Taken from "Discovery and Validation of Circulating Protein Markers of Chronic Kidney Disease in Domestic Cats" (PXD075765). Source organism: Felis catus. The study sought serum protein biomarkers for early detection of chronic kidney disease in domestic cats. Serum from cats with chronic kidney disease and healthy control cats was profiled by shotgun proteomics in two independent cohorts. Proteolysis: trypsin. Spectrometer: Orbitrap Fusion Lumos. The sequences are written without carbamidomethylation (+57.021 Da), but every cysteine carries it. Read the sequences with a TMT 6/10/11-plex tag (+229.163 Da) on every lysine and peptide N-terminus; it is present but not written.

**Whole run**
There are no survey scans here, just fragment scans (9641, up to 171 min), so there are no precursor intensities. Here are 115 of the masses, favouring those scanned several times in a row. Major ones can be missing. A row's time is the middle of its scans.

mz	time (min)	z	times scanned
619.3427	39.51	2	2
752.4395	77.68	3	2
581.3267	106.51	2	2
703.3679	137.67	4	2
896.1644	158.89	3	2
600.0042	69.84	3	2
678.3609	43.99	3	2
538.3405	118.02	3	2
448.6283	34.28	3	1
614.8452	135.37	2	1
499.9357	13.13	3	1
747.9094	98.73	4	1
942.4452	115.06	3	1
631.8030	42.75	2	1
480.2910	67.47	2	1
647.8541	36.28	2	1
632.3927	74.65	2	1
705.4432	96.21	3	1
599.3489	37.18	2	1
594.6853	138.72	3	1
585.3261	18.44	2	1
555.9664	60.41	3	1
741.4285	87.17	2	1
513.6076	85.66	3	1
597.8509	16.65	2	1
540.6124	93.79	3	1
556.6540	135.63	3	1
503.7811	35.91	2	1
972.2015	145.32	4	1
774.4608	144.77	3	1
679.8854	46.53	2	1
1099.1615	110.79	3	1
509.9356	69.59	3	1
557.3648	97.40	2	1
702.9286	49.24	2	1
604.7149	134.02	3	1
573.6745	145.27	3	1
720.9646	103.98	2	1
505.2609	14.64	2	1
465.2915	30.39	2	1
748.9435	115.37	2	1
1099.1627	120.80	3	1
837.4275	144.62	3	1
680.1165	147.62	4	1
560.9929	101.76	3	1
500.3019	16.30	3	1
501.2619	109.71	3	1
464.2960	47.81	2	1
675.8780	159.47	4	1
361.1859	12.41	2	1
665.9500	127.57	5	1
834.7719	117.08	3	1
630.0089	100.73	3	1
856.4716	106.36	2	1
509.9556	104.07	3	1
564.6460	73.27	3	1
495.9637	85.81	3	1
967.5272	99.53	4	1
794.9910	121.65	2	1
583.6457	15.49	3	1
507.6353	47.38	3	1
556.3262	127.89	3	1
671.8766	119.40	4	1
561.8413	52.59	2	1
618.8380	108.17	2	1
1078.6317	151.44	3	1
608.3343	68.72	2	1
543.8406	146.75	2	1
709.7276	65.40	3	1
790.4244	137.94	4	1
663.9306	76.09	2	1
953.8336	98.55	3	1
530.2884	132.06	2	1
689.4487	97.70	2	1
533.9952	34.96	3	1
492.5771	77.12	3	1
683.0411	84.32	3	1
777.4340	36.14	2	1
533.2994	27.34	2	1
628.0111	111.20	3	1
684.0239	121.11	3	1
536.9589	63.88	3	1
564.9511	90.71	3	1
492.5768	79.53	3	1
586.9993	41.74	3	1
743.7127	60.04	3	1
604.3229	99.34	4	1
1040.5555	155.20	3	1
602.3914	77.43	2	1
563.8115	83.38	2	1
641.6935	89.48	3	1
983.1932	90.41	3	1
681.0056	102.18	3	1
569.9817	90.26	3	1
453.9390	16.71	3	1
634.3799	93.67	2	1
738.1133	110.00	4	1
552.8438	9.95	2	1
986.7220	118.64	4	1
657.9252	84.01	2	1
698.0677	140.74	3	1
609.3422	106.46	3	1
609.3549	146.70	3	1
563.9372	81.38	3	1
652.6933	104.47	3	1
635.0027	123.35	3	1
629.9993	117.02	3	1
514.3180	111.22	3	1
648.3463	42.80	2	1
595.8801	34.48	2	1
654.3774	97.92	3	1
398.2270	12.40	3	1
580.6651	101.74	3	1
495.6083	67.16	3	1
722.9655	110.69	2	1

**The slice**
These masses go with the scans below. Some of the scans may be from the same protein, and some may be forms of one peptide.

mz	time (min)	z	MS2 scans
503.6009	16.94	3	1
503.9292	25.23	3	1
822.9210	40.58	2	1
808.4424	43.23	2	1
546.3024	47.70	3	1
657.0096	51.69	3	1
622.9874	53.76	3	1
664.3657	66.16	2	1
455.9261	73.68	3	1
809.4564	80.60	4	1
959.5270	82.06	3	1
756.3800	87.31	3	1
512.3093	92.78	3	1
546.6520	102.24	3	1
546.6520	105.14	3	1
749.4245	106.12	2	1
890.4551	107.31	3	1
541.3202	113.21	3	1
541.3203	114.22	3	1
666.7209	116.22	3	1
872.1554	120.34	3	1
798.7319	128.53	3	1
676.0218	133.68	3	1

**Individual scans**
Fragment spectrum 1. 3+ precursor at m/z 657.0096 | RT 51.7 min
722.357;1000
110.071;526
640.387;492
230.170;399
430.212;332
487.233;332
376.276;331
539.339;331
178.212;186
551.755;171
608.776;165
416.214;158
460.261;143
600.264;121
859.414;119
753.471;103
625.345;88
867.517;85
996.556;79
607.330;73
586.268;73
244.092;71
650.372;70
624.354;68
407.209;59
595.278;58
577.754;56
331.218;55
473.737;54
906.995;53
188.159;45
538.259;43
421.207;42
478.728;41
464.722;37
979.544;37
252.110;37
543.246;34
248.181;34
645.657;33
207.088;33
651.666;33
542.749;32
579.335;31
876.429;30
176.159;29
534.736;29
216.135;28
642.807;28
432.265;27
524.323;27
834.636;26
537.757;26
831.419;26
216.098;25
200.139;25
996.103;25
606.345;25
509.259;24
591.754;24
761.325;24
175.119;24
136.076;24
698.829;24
Leading candidate: TEFDHNENITYK
Match probability: 99%
Alternatives: none
Protein: a variant or close relative of Sushi domain-containing protein (CFH, A0ABI7ZF47)
Peaks accounted for: 110.07 = imm. H | 136.08 = imm. Y | 216.10 = int. NE-CO | 230.17 = cleaved tag | 244.09 = int. NE | 252.11 = int. HN | 331.22 = b1 | 376.28 = y1 | 421.21 = b5-H2O++ | 430.21 = b5++ | 432.27 = a2 | 460.26 = b2 | 487.23 = b6++ | 539.34 = y2 | 542.75 = b7-H2O++ | 543.25 = b7-NH3++ | 551.76 = b7++ | 579.34 = a3 | 600.26 = b8-NH3++ | 607.33 = b3 | 608.78 = b8++ | 640.39 = y3 | 722.36 = b4 | 753.47 = y4 | 831.42 = a5 | 859.41 = b5 | 867.52 = y5 | 996.56 = y6

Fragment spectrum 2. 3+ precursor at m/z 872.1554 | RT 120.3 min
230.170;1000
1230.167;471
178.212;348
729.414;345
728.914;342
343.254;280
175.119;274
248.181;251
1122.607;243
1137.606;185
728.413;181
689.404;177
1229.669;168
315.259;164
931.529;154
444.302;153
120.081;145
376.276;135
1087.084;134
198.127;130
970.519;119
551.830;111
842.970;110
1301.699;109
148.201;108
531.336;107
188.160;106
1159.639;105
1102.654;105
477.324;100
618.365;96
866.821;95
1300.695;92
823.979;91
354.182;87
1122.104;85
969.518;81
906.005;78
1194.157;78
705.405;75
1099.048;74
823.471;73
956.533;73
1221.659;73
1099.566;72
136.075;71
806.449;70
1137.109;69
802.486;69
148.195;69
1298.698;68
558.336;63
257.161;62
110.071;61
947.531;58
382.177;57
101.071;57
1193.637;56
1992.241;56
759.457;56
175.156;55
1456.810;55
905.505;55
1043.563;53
Leading candidate: LTSSALELDKEYTFGQVVR
Match probability: 99%
Alternatives: none
Protein: Sushi domain-containing protein (CFH, A0ABI7ZF47)
Peaks accounted for: 101.07 = imm. Q | 120.08 = imm. F | 136.08 = imm. Y | 175.12 = y1 | 230.17 = cleaved tag | 257.16 = y2-NH3 | 315.26 = a1 | 343.25 = b1 | 444.30 = b2 | 531.34 = b3 | 558.34 = y5 | 618.37 = b4 | 689.40 = b5 | 705.41 = y6 | 728.41 = y10++ | 802.49 = b6 | 806.45 = y7 | 823.47 = b11++ | 823.98 = b11++ isotope | 931.53 = b7 | 969.52 = y8 | 1159.64 = b9

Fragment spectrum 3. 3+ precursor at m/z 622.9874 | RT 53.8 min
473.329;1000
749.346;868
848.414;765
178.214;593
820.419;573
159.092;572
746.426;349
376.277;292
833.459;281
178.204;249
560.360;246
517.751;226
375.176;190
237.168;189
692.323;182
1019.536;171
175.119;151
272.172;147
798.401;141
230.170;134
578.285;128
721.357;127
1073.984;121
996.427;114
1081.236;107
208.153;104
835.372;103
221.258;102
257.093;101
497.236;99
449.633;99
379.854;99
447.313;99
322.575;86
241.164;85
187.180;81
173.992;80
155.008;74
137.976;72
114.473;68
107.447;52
Leading candidate: CSTNGVWSGESPK
Match probability: 99%
Alternatives: none
Protein: Sushi domain-containing protein (CFH, A0ABI7ZF47)
Peaks accounted for: 159.09 = imm. W | 230.17 = cleaved tag | 237.17 = y2++ | 272.17 = y3-NH3++ | 376.28 = y1 | 473.33 = y2 | 560.36 = y3 | 578.29 = b3 | 692.32 = b4 | 746.43 = y5 | 749.35 = b5 | 820.42 = a6 | 833.46 = y6 | 848.41 = b6 | 1019.54 = y7

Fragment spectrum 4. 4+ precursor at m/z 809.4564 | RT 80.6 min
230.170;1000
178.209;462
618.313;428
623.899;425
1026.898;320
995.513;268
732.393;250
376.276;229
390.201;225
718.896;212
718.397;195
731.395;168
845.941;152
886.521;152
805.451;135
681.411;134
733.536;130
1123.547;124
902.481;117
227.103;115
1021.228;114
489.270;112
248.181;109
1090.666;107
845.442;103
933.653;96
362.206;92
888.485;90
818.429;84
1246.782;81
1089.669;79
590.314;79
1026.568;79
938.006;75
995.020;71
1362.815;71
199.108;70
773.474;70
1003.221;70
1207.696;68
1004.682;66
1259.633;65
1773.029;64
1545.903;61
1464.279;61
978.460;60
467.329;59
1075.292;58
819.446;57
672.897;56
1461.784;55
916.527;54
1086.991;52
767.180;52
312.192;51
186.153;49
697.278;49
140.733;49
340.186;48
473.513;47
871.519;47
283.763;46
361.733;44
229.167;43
Leading candidate: CVEISCQKPEIAN(+0.98)GNAASLKK
Match probability: 99%
Alternatives: none
Protein: Sushi domain-containing protein (CFH, A0ABI7ZF47)
Peaks accounted for: 230.17 = cleaved tag | 340.19 = int. PEI | 362.21 = a1 | 376.28 = y1 | 390.20 = b1 | 467.33 = y4++ | 489.27 = b2 | 590.31 = a3 | 618.31 = b3 | 623.90 = y8++ | 672.90 = y9-NH3++ | 681.41 = y9++ | 731.40 = b4 | 732.39 = b8++ | 733.54 = y2 | 773.47 = y11++ | 818.43 = b5 | 845.44 = b10++ | 845.94 = b10++ isotope | 886.52 = y13++ | 933.65 = y4 | 978.46 = b6 | 995.02 = b13++ | 1004.68 = y5 | 1246.78 = y8

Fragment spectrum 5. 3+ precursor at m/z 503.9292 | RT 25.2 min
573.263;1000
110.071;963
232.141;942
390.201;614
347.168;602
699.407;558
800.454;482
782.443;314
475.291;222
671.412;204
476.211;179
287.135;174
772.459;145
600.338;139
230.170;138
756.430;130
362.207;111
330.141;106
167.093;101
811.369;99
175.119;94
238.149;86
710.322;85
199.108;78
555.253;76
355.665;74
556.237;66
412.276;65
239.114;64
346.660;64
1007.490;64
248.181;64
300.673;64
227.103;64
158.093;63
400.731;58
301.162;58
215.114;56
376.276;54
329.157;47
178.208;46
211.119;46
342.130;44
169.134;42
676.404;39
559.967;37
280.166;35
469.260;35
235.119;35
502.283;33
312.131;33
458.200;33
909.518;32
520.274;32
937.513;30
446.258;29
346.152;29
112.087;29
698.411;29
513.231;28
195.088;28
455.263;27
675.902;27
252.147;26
Leading candidate: CLPVTHPEN(+0.98)GR
Match probability: 99%
Alternatives: none
Protein: Sushi domain-containing protein (CFH, A0ABI7ZF47)
Peaks accounted for: 110.07 = imm. H | 112.09 = imm. R-NH3 | 158.09 = y1-NH3 | 175.12 = y1 | 199.11 = int. PE-CO | 211.12 = int. TH-CO | 215.11 = y2-NH3 | 227.10 = int. PE | 230.17 = cleaved tag | 232.14 = y2 | 235.12 = int. HP | 239.11 = int. TH | 287.14 = y5++ | 329.16 = y3-H2O | 330.14 = y3-NH3 | 342.13 = int. PEN(+0.98) | 346.66 = y6-H2O++ | 347.17 = y3 | 355.67 = y6++ | 362.21 = a1 | 390.20 = b1 | 458.20 = y4-H2O | 469.26 = b6++ | 475.29 = a2 | 476.21 = y4 | 555.25 = y5-H2O | 556.24 = y5-NH3 | 573.26 = y5 | 600.34 = b3 | 671.41 = a4 | 699.41 = b4 | 710.32 = y6 | 772.46 = a5 | 782.44 = b5-H2O | 800.45 = b5 | 811.37 = y7 | 909.52 = a6 | 937.51 = b6 | 1007.49 = y9

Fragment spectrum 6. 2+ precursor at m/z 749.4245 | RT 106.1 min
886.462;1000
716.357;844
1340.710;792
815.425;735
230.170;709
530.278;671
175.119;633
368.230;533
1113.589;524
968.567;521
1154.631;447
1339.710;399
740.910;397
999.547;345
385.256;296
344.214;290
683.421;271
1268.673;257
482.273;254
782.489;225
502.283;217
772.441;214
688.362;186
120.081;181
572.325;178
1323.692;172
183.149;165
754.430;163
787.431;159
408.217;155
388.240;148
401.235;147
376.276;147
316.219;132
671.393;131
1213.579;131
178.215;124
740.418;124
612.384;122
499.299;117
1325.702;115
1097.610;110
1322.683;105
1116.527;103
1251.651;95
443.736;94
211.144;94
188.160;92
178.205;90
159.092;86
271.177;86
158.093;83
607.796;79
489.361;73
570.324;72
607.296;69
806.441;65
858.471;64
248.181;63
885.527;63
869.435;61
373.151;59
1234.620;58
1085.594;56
Leading candidate: NGEWVALNPLR
Match probability: 99%
Alternatives: none
Protein: Sushi domain-containing protein (CFH, A0ABI7ZF47)
Peaks accounted for: 158.09 = y1-NH3 | 159.09 = imm. W | 175.12 = y1 | 183.15 = int. PL-CO | 211.14 = int. PL | 230.17 = cleaved tag | 271.18 = y2-NH3 | 316.22 = a1 | 344.21 = b1 | 368.23 = y3-NH3 | 373.15 = int. GEW | 385.26 = y3 | 401.24 = b2 | 482.27 = y4-NH3 | 499.30 = y4 | 502.28 = a3 | 530.28 = b3 | 612.38 = y5 | 683.42 = y6 | 688.36 = a4 | 716.36 = b4 | 740.42 = precursor-H2O++ | 740.91 = precursor-NH3++ | 782.49 = y7 | 787.43 = a5 | 815.43 = b5 | 858.47 = a6 | 869.44 = b6-NH3 | 886.46 = b6 | 968.57 = y8 | 999.55 = b7 | 1085.59 = a8 | 1097.61 = y9 | 1113.59 = b8 | 1154.63 = y10

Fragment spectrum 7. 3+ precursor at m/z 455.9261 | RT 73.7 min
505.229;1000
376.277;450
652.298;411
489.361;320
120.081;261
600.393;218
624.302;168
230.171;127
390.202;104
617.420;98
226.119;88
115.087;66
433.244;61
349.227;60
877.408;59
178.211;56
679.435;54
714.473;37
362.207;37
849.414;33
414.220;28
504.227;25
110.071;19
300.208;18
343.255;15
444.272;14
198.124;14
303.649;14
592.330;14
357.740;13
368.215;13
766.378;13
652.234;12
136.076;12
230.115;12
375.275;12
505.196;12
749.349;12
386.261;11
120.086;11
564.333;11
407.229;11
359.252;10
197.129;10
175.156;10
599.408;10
Leading candidate: CDFPQIK
Match probability: 99%
Alternatives: none
Protein: Sushi domain-containing protein (CFH, A0ABI7ZF47)
Peaks accounted for: 120.08 = imm. F | 198.12 = int. PQ-CO | 226.12 = int. PQ | 230.17 = cleaved tag | 349.23 = y4-NH3++ | 357.74 = y4++ | 359.25 = y1-NH3 | 362.21 = a1 | 376.28 = y1 | 390.20 = b1 | 489.36 = y2 | 505.23 = b2 | 599.41 = y3-H2O | 600.39 = y3-NH3 | 617.42 = y3 | 624.30 = a3 | 652.30 = b3 | 714.47 = y4 | 749.35 = b4 | 849.41 = a5 | 877.41 = b5

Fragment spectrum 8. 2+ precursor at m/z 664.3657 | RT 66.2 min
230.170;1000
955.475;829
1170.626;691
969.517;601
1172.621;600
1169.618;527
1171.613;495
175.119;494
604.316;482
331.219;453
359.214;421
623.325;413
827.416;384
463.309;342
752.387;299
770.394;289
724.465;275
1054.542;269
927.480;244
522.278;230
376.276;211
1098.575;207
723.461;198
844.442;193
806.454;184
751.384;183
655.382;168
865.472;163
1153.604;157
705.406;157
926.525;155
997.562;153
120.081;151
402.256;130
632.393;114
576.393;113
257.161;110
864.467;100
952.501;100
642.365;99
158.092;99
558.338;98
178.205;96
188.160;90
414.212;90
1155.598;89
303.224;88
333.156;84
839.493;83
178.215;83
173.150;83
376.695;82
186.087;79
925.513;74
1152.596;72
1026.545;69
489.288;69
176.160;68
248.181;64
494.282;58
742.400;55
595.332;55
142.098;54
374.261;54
Relative to scan 2, this peptide measures about 1286.73 Da lighter. Recurring here: that scan's y1, y5, y6, y7 and y8.
Leading candidate: EYTFGQVVR
Match probability: 99%
Alternatives: none
Protein: Sushi domain-containing protein (CFH, A0ABI7ZF47)
Peaks accounted for: 120.08 = imm. F | 158.09 = y1-NH3 | 175.12 = y1 | 186.09 = int. GQ | 230.17 = cleaved tag | 257.16 = y2-NH3 | 331.22 = a1 | 333.16 = int. FGQ | 359.21 = b1 | 494.28 = a2 | 522.28 = b2 | 558.34 = y5 | 595.33 = a3 | 623.33 = b3 | 705.41 = y6 | 742.40 = a4 | 752.39 = b4-H2O | 770.39 = b4 | 806.45 = y7 | 827.42 = b5 | 927.48 = a6 | 955.48 = b6 | 969.52 = y8 | 1026.55 = a7 | 1054.54 = b7 | 1153.60 = b8
Likely interfering peptide: TASDFISK/2 at m/z 663.89, with 376.28 = y1 | 402.26 = b2 | 463.31 = y2 | 489.29 = b3 | 576.39 = y3 | 604.32 = b4 | 723.46 = y4 | 751.38 = b5 | 864.47 = b6

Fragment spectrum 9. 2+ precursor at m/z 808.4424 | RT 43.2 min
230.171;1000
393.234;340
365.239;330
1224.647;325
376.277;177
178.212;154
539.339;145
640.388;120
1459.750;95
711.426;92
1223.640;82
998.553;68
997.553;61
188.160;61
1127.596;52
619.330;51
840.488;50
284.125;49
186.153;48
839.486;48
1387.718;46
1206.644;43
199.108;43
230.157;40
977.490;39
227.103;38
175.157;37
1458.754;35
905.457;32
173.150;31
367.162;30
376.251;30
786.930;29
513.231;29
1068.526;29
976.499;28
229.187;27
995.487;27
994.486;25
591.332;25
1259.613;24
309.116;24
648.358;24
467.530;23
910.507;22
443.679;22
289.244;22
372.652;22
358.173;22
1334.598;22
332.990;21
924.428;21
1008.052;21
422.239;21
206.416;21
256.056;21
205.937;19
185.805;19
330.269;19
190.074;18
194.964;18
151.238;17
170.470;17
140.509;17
Leading candidate: YPEGTQATYK
Match probability: 99%
Alternatives: none
Protein: Sushi domain-containing protein (CFH, A0ABI7ZF47)
Peaks accounted for: 230.17 = cleaved tag | 284.13 = int. PEG | 358.17 = int. GTQA | 365.24 = a1 | 376.28 = y1 | 393.23 = b1 | 513.23 = int. PEGTQ | 539.34 = y2 | 591.33 = a3 | 619.33 = b3 | 640.39 = y3 | 711.43 = y4 | 839.49 = y5 | 840.49 = y5 isotope | 905.46 = b6 | 976.50 = b7 | 997.55 = y7 | 998.55 = y7 isotope | 1223.64 = y9

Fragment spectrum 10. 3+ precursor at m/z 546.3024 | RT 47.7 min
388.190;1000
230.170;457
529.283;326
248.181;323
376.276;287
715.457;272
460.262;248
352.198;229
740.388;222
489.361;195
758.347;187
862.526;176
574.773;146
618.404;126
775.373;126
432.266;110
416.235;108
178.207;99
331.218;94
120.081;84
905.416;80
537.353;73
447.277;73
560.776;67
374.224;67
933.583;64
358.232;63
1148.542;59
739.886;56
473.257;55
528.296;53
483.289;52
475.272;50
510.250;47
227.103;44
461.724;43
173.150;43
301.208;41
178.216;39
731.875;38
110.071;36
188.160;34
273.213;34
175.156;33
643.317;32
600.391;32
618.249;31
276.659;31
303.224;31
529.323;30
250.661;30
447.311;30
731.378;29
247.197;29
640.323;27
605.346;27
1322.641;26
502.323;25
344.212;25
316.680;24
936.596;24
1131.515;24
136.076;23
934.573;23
Against scan 7, the neutral mass is about 271.13 Da heavier. Shared peaks include scan 7's y1 and y2. Moved by the same mass: that scan's b5 to 1148.54 (b7 here).
Leading candidate: NRCDFPQ(+0.98)IK
Match probability: 99%
Alternatives: none
Protein: Sushi domain-containing protein (CFH, A0ABI7ZF47)
Peaks accounted for: 120.08 = imm. F | 227.10 = int. PQ(+0.98) | 230.17 = cleaved tag | 250.66 = b2++ | 344.21 = b1 | 358.23 = y4++ | 376.28 = y1 | 388.19 = b4++ | 461.72 = b5++ | 483.29 = b2-NH3 | 489.36 = y2 | 510.25 = b6++ | 574.77 = b7++ | 600.39 = y3-H2O | 618.40 = y3 | 643.32 = b3-NH3 | 715.46 = y4 | 758.35 = b4-NH3 | 775.37 = b4 | 862.53 = y5 | 905.42 = b5-NH3 | 1131.52 = b7-NH3 | 1148.54 = b7

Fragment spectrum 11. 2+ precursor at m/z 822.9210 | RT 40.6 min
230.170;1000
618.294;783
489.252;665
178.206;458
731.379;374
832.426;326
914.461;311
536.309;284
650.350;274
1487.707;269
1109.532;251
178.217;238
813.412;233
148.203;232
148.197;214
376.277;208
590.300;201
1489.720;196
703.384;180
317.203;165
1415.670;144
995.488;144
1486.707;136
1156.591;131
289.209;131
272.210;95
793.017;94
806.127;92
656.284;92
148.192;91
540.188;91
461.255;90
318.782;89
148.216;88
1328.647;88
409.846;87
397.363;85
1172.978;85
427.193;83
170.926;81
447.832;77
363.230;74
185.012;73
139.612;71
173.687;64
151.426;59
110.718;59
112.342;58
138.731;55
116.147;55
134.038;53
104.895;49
Leading candidate: SGDEITYNCK
Match probability: 99%
Alternatives: none
Protein: Sushi domain-containing protein (CFH, A0ABI7ZF47)
Peaks accounted for: 230.17 = cleaved tag | 289.21 = a1 | 317.20 = b1 | 376.28 = y1 | 461.26 = a3 | 489.25 = b3 | 536.31 = y2 | 590.30 = a4 | 618.29 = b4 | 650.35 = y3 | 703.38 = a5 | 731.38 = b5 | 813.41 = y4 | 832.43 = b6 | 914.46 = y5 | 995.49 = b7 | 1109.53 = b8 | 1156.59 = y7 | 1328.65 = y9

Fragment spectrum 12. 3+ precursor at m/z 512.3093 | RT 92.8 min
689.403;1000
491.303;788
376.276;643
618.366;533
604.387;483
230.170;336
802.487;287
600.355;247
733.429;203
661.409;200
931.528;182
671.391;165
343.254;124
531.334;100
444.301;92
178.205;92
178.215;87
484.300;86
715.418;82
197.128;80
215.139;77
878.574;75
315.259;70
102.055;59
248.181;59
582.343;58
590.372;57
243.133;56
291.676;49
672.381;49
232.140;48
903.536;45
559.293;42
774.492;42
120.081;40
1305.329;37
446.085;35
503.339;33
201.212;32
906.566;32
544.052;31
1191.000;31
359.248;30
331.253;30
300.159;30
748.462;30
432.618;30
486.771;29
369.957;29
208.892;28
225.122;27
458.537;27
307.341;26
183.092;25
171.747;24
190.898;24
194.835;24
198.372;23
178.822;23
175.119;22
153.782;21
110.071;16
Compared with scan 2, the neutral mass is about 1079.54 Da lighter. The peaks in common include scan 2's b1, b2, b3, b4, b5, b6 and b7.
Leading candidate: LTSSALELDK
Match probability: 99%
Alternatives: none
Protein: Sushi domain-containing protein (CFH, A0ABI7ZF47)
Peaks accounted for: 102.06 = imm. E | 215.14 = int. LE-CO | 225.12 = int. LE-H2O | 230.17 = cleaved tag | 243.13 = int. LE | 315.26 = a1 | 343.25 = b1 | 359.25 = y1-NH3 | 376.28 = y1 | 444.30 = b2 | 491.30 = y2 | 503.34 = a3 | 531.33 = b3 | 590.37 = a4 | 600.36 = b4-H2O | 604.39 = y3 | 618.37 = b4 | 661.41 = a5 | 671.39 = b5-H2O | 689.40 = b5 | 715.42 = y4-H2O | 733.43 = y4 | 774.49 = a6 | 802.49 = b6 | 903.54 = a7 | 931.53 = b7

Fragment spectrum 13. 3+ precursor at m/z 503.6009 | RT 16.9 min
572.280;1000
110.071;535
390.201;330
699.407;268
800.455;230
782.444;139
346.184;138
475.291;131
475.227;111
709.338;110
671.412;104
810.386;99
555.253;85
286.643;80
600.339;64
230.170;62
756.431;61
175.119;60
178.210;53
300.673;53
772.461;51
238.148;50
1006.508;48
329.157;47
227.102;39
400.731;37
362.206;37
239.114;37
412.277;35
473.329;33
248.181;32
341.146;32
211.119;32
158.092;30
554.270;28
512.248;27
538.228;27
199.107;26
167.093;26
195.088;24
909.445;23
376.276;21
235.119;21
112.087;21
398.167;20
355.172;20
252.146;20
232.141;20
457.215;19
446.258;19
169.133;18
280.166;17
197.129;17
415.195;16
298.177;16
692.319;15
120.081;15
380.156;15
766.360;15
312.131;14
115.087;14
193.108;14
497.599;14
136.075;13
Relative to scan 5, this peptide measures about 0.98 Da lighter. Shared peaks include scan 5's b1, b3, b4, b5, y1 and y2. Shifted by that mass, divided by the ion's charge: scan 5's y3 to 346.18, y4 to 475.23, y5 to 572.28, y5++ to 286.64, y6 to 709.34.
Leading candidate: CLPVTHPENGR
Match probability: 99%
Alternatives: none
Protein: Sushi domain-containing protein (CFH, A0ABI7ZF47)
Peaks accounted for: 110.07 = imm. H | 112.09 = imm. R-NH3 | 158.09 = y1-NH3 | 169.13 = int. PV-CO | 175.12 = y1 | 197.13 = int. PV | 199.11 = int. PE-CO | 211.12 = int. TH-CO | 227.10 = int. PE | 230.17 = cleaved tag | 232.14 = y2 | 235.12 = int. HP | 239.11 = int. TH | 280.17 = int. PVT-H2O | 286.64 = y5++ | 298.18 = int. PVT | 329.16 = y3-NH3 | 341.15 = int. PEN | 346.18 = y3 | 355.17 = y6++ | 362.21 = a1 | 390.20 = b1 | 398.17 = int. PENG | 457.22 = y4-H2O | 475.23 = y4 | 475.29 = a2 | 497.60 = precursor-H2O+++ | 554.27 = y5-H2O | 555.25 = y5-NH3 | 572.28 = y5 | 600.34 = b3 | 671.41 = a4 | 699.41 = b4 | 709.34 = y6 | 772.46 = a5 | 782.44 = b5-H2O | 800.46 = b5 | 810.39 = y7 | 1006.51 = y9

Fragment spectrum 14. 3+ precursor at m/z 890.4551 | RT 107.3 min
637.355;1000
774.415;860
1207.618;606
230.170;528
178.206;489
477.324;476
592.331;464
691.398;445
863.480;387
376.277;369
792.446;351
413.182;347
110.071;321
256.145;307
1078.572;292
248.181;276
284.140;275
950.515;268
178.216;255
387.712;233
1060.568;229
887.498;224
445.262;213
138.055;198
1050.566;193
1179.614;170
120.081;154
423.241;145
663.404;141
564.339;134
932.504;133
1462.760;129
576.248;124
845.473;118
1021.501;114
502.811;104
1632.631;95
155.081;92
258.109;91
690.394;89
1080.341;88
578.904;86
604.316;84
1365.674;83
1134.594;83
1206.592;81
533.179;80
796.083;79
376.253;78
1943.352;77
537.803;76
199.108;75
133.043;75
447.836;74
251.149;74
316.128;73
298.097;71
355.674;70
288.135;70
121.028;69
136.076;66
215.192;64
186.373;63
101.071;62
Leading candidate: TNFVTASQEPWEYIHCTK
Match probability: 99%
Alternatives: none
Protein: Sushi domain-containing protein (CFH, A0ABI7ZF47)
Peaks accounted for: 101.07 = imm. Q | 110.07 = imm. H | 120.08 = imm. F | 133.04 = imm. C(cam) | 136.08 = imm. Y | 230.17 = cleaved tag | 251.15 = int. IH | 256.15 = int. PW-CO | 258.11 = int. QE | 284.14 = int. PW | 288.14 = int. WE-CO | 298.10 = int. HC | 316.13 = int. WE | 376.28 = y1 | 387.71 = y4++ | 413.18 = int. EPW | 445.26 = b2 | 477.32 = y2 | 564.34 = a3 | 576.25 = int. PWEY | 592.33 = b3 | 637.36 = y3 | 663.40 = a4 | 691.40 = b4 | 774.42 = y4 | 792.45 = b5 | 845.47 = b6-H2O | 863.48 = b6 | 887.50 = y5 | 932.50 = b7-H2O | 950.52 = b7 | 1050.57 = y6 | 1060.57 = b8-H2O | 1078.57 = b8 | 1179.61 = y7 | 1207.62 = b9 | 1365.67 = y8

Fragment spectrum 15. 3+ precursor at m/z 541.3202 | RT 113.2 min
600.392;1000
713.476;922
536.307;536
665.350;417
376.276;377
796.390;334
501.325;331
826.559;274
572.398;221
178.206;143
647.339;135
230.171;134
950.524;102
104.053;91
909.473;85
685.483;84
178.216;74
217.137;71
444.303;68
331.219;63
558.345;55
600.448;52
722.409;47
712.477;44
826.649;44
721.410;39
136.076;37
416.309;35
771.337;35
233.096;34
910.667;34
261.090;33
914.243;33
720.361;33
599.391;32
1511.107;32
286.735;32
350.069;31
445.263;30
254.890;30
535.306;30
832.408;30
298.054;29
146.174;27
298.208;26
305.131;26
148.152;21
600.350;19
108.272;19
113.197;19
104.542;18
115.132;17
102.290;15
Leading candidate: TLGVIIMECK
Match probability: 99%
Alternatives: none
Protein: Sushi domain-containing protein (CFH, A0ABI7ZF47)
Peaks accounted for: 104.05 = imm. M | 230.17 = cleaved tag | 233.10 = int. ME-CO | 261.09 = int. ME | 331.22 = b1 | 376.28 = y1 | 416.31 = a2 | 444.30 = b2 | 501.33 = b3 | 536.31 = y2 | 572.40 = a4 | 600.39 = b4 | 647.34 = y3-H2O | 665.35 = y3 | 685.48 = a5 | 713.48 = b5 | 796.39 = y4 | 826.56 = b6 | 909.47 = y5

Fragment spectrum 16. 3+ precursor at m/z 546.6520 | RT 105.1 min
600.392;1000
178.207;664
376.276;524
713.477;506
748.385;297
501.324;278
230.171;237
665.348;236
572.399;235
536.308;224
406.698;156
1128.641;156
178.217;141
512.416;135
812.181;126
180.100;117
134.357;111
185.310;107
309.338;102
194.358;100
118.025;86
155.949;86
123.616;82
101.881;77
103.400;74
Against scan 15, this peptide measures about 16.00 Da heavier. The peaks in common include that scan's b3, b4, b5, y1, y2 and y3.
Leading candidate: TLGVIIM(+15.99)ECK
Match probability: 99%
Alternatives: none
Protein: Sushi domain-containing protein (CFH, A0ABI7ZF47)
Peaks accounted for: 230.17 = cleaved tag | 376.28 = y1 | 406.70 = y4++ | 501.32 = b3 | 536.31 = y2 | 572.40 = a4 | 600.39 = b4 | 665.35 = y3 | 713.48 = b5 | 748.39 = y4-CH4SO

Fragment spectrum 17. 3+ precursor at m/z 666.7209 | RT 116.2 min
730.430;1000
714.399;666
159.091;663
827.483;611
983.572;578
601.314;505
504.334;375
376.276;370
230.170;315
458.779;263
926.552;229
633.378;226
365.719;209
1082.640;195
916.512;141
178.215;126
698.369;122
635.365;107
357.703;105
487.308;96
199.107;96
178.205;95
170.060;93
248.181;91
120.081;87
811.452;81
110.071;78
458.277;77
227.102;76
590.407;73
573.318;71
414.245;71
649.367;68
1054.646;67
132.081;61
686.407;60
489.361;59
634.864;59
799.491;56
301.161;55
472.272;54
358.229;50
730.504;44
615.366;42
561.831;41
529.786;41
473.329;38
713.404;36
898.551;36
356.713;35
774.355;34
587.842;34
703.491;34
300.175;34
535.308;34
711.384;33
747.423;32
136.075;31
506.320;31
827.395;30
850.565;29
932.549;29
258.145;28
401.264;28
Leading candidate: QNEILVGVWPEQK
Match probability: 99%
Alternatives: none
Protein: Sushi domain-containing protein (CFH, A0ABI7ZF47)
Peaks accounted for: 159.09 = imm. W | 199.11 = int. PE-CO | 227.10 = int. PE | 230.17 = cleaved tag | 356.71 = y4-H2O++ | 358.23 = b1 | 365.72 = y4++ | 376.28 = y1 | 472.27 = b2 | 487.31 = y2-NH3 | 504.33 = y2 | 573.32 = a3 | 601.31 = b3 | 615.37 = y3-H2O | 633.38 = y3 | 686.41 = a4 | 713.40 = y4-NH3 | 714.40 = b4 | 730.43 = y4 | 799.49 = a5 | 827.48 = b5 | 898.55 = a6 | 916.51 = y5 | 926.55 = b6 | 983.57 = b7 | 1054.65 = a8 | 1082.64 = b8

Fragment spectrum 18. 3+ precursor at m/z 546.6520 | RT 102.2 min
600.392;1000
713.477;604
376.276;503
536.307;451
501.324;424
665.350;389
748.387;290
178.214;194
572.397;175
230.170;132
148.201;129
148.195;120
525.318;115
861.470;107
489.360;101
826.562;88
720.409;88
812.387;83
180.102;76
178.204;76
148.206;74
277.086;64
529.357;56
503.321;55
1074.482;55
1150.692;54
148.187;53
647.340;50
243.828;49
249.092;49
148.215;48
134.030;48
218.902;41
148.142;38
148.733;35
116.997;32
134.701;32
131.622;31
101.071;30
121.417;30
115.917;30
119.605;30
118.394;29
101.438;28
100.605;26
The same precursor as scan 16, but 3 min earlier. The peaks in common include that scan's b3, b4, b5, y1, y2 and y3.
Leading candidate: TLGVIIM(+15.99)ECK
Match probability: 99%
Alternatives: none
Protein: Sushi domain-containing protein (CFH, A0ABI7ZF47)
Peaks accounted for: 230.17 = cleaved tag | 249.09 = int. M(+15.99)E-CO | 277.09 = int. M(+15.99)E | 376.28 = y1 | 501.32 = b3 | 525.32 = precursor-CH4SO+++ | 536.31 = y2 | 572.40 = a4 | 600.39 = b4 | 647.34 = y3-H2O | 665.35 = y3 | 713.48 = b5 | 748.39 = y4-CH4SO | 812.39 = y4 | 826.56 = b6 | 861.47 = y5-CH4SO

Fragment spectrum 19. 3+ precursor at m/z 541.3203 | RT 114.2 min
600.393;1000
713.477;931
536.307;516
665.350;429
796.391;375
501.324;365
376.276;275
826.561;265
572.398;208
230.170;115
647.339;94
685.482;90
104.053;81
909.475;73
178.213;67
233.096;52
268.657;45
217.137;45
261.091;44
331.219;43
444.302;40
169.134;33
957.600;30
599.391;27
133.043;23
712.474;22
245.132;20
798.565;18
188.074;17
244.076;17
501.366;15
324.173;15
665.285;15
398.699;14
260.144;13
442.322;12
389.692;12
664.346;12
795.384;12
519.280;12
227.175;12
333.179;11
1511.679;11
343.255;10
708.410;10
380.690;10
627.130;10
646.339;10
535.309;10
The same precursor as scan 15. Recurring here: scan 15's b4, b5, b6, y1, y2, y3, y4 and y5.
Leading candidate: TLGVIIMECK
Match probability: 99%
Alternatives: none
Protein: Sushi domain-containing protein (CFH, A0ABI7ZF47)
Peaks accounted for: 104.05 = imm. M | 133.04 = imm. C(cam) | 217.14 = int. IM-CO | 227.18 = int. II | 230.17 = cleaved tag | 233.10 = int. ME-CO | 245.13 = int. IM | 260.14 = y2-NH3++ | 261.09 = int. ME | 268.66 = y2++ | 324.17 = y3-H2O++ | 331.22 = b1 | 333.18 = y3++ | 376.28 = y1 | 389.69 = y4-H2O++ | 398.70 = y4++ | 444.30 = b2 | 501.32 = b3 | 519.28 = y2-NH3 | 536.31 = y2 | 572.40 = a4 | 600.39 = b4 | 647.34 = y3-H2O | 665.35 = y3 | 685.48 = a5 | 713.48 = b5 | 796.39 = y4 | 798.57 = a6 | 826.56 = b6 | 909.48 = y5 | 957.60 = b7

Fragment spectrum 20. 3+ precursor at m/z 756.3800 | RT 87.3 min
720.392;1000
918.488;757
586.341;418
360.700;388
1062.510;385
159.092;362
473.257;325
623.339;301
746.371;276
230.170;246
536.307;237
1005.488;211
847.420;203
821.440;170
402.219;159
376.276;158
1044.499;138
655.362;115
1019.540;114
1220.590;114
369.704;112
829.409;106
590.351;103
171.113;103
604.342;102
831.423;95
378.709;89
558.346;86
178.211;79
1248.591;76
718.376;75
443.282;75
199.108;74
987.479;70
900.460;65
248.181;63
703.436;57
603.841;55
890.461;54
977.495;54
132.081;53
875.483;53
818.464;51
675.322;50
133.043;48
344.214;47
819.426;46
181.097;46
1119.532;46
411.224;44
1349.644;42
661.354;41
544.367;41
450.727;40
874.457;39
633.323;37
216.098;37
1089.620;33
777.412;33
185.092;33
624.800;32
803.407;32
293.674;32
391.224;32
Leading candidate: GDAICTASGWTPTPSCK
Match probability: 99%
Alternatives: none
Protein: Sushi domain-containing protein (CFH, A0ABI7ZF47)
Peaks accounted for: 133.04 = imm. C(cam) | 159.09 = imm. W | 171.11 = int. TP-CO | 181.10 = int. TP-H2O | 185.09 = int. PS | 199.11 = int. TP | 216.10 = int. ASG | 230.17 = cleaved tag | 360.70 = y4++ | 376.28 = y1 | 402.22 = b2 | 411.22 = y5++ | 473.26 = b3 | 536.31 = y2 | 558.35 = a4 | 586.34 = b4 | 623.34 = y3 | 718.38 = a5 | 720.39 = y4 | 746.37 = b5 | 819.43 = a6 | 821.44 = y5 | 829.41 = b6-H2O | 847.42 = b6 | 918.49 = y6 | 977.50 = a8 | 987.48 = b8-H2O | 1005.49 = b8 | 1019.54 = y7 | 1044.50 = b9-H2O | 1062.51 = b9 | 1220.59 = a10 | 1248.59 = b10 | 1349.64 = b11

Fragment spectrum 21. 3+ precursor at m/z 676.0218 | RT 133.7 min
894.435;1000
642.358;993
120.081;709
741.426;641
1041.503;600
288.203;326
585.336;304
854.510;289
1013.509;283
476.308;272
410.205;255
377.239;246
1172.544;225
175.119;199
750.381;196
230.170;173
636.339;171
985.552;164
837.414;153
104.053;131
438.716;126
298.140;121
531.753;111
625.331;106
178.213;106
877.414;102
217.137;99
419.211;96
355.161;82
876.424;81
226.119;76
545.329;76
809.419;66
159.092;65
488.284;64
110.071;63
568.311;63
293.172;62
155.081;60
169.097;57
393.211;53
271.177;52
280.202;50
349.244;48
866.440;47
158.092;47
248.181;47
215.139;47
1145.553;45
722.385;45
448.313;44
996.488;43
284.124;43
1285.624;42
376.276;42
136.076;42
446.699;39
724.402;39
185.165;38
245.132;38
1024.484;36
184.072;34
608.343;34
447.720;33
Leading candidate: FVCNSGFMLVGPAEIR
Match probability: 99%
Alternatives: none
Protein: Sushi domain-containing protein (CFH, A0ABI7ZF47)
Peaks accounted for: 104.05 = imm. M | 120.08 = imm. F | 155.08 = int. GP | 158.09 = y1-NH3 | 169.10 = int. PA | 175.12 = y1 | 217.14 = int. ML-CO | 226.12 = int. GPA | 230.17 = cleaved tag | 245.13 = int. ML | 271.18 = y2-NH3 | 288.20 = y2 | 293.17 = y5++ | 298.14 = int. PAE | 349.24 = a1 | 355.16 = int. GPAE | 377.24 = b1 | 448.31 = a2 | 476.31 = b2 | 488.28 = y4 | 568.31 = y5-NH3 | 585.34 = y5 | 608.34 = a3 | 625.33 = y6-NH3 | 636.34 = b3 | 642.36 = y6 | 722.39 = a4 | 724.40 = y7-NH3 | 741.43 = y7 | 750.38 = b4 | 809.42 = a5 | 837.41 = b5 | 854.51 = y8 | 866.44 = a6 | 876.42 = b6-H2O | 877.41 = b6-NH3 | 894.44 = b6 | 985.55 = y9 | 1013.51 = a7 | 1024.48 = b7-NH3 | 1041.50 = b7 | 1172.54 = b8 | 1285.62 = b9

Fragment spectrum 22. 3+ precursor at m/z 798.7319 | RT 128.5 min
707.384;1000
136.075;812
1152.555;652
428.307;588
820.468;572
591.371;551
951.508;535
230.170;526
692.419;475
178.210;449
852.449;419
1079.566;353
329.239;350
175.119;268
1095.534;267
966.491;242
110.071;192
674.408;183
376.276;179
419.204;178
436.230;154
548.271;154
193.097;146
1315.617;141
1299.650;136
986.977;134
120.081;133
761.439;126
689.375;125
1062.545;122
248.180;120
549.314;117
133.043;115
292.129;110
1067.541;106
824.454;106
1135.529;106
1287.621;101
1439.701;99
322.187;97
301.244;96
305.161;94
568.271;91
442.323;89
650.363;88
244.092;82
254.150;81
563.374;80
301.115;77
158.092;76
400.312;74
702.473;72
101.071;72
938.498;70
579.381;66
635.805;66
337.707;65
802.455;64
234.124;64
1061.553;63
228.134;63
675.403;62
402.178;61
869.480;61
Leading candidate: VVYTCNEGYQMLGTINFR
Match probability: 99%
Alternatives: none
Protein: Sushi domain-containing protein (CFH, A0ABI7ZF47)
Peaks accounted for: 101.07 = imm. Q | 120.08 = imm. F | 133.04 = imm. C(cam) | 136.08 = imm. Y | 158.09 = y1-NH3 | 175.12 = y1 | 228.13 = int. IN | 230.17 = cleaved tag | 244.09 = int. NE | 292.13 = int. YQ | 301.12 = int. NEG | 301.24 = a1 | 305.16 = y2-NH3 | 322.19 = y2 | 329.24 = b1 | 400.31 = a2 | 419.20 = y3-NH3 | 428.31 = b2 | 436.23 = y3 | 549.31 = y4 | 563.37 = a3 | 591.37 = b3 | 650.36 = y5 | 674.41 = b4-H2O | 689.38 = y6-H2O | 692.42 = b4 | 707.38 = y6 | 802.46 = y7-H2O | 820.47 = y7 | 824.45 = a5 | 852.45 = b5 | 938.50 = a6 | 951.51 = y8 | 966.49 = b6 | 1061.55 = y9-H2O | 1062.55 = y9-NH3 | 1067.54 = a7 | 1079.57 = y9 | 1095.53 = b7 | 1135.53 = b8-NH3 | 1152.56 = b8 | 1287.62 = a9 | 1299.65 = y11 | 1315.62 = b9

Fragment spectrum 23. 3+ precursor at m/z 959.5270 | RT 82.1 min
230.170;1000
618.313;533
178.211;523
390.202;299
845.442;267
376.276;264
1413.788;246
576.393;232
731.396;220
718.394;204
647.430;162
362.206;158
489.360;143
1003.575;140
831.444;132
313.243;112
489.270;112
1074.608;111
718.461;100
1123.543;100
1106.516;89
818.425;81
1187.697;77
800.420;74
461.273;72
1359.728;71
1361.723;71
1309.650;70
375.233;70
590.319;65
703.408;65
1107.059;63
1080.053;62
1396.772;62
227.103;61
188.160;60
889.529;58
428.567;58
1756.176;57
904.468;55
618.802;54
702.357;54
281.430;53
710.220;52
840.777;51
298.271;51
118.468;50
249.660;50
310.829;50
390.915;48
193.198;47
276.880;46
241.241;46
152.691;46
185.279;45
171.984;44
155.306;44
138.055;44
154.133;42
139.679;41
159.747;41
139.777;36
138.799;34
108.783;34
Relative to scan 4, this peptide measures about 358.24 Da lighter. Recurring here: scan 4's b1, b2, b3, b4, b5, b10++ and y1.
Leading candidate: CVEISCQKPEIANGNAASLK
Match probability: 99%
Alternatives: none
Protein: Sushi domain-containing protein (CFH, A0ABI7ZF47)
Peaks accounted for: 227.10 = int. PE | 230.17 = cleaved tag | 362.21 = a1 | 376.28 = y1 | 390.20 = b1 | 461.27 = a2 | 489.27 = b2 | 489.36 = y2 | 576.39 = y3 | 590.32 = a3 | 618.31 = b3 | 647.43 = y4 | 718.46 = y5 | 731.40 = b4 | 800.42 = b5-H2O | 818.43 = b5 | 845.44 = b10++ | 889.53 = y7 | 1003.58 = y8 | 1074.61 = y9 | 1080.05 = b15++ | 1106.52 = b7 | 1107.06 = b16-NH3++ | 1187.70 = y10 | 1396.77 = y12-NH3 | 1413.79 = y12

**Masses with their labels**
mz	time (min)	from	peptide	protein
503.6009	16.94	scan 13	CLPVTHPENGR	CFH
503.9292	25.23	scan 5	CLPVTHPEN(+0.98)GR	CFH
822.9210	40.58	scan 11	SGDEITYNCK	CFH
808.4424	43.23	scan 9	YPEGTQATYK	CFH
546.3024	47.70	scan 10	NRCDFPQ(+0.98)IK	CFH
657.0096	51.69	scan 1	TEFDHNENITYK	a variant or close relative of CFH
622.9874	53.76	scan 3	CSTNGVWSGESPK	CFH
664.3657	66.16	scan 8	EYTFGQVVR	CFH
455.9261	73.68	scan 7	CDFPQIK	CFH
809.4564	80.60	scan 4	CVEISCQKPEIAN(+0.98)GNAASLKK	CFH
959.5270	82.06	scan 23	CVEISCQKPEIANGNAASLK	CFH
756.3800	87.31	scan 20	GDAICTASGWTPTPSCK	CFH
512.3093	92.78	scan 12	LTSSALELDK	CFH
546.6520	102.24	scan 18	TLGVIIM(+15.99)ECK	CFH
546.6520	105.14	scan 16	TLGVIIM(+15.99)ECK	CFH
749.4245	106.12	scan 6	NGEWVALNPLR	CFH
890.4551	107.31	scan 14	TNFVTASQEPWEYIHCTK	CFH
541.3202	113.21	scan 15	TLGVIIMECK	CFH
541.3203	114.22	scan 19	TLGVIIMECK	CFH
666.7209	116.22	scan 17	QNEILVGVWPEQK	CFH
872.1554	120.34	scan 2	LTSSALELDKEYTFGQVVR	CFH
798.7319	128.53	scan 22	VVYTCNEGYQMLGTINFR	CFH
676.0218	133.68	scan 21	FVCNSGFMLVGPAEIR	CFH

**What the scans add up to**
- Scans 1, 2, 3, 4, 5, 6, 7, 8, 9, 10, 11, 12, 13, 14, 15, 16, 17, 18, 19, 20, 21, 22 and 23: 19 peptides of Sushi domain-containing protein (CFH, A0ABI7ZF47) or of its close relatives.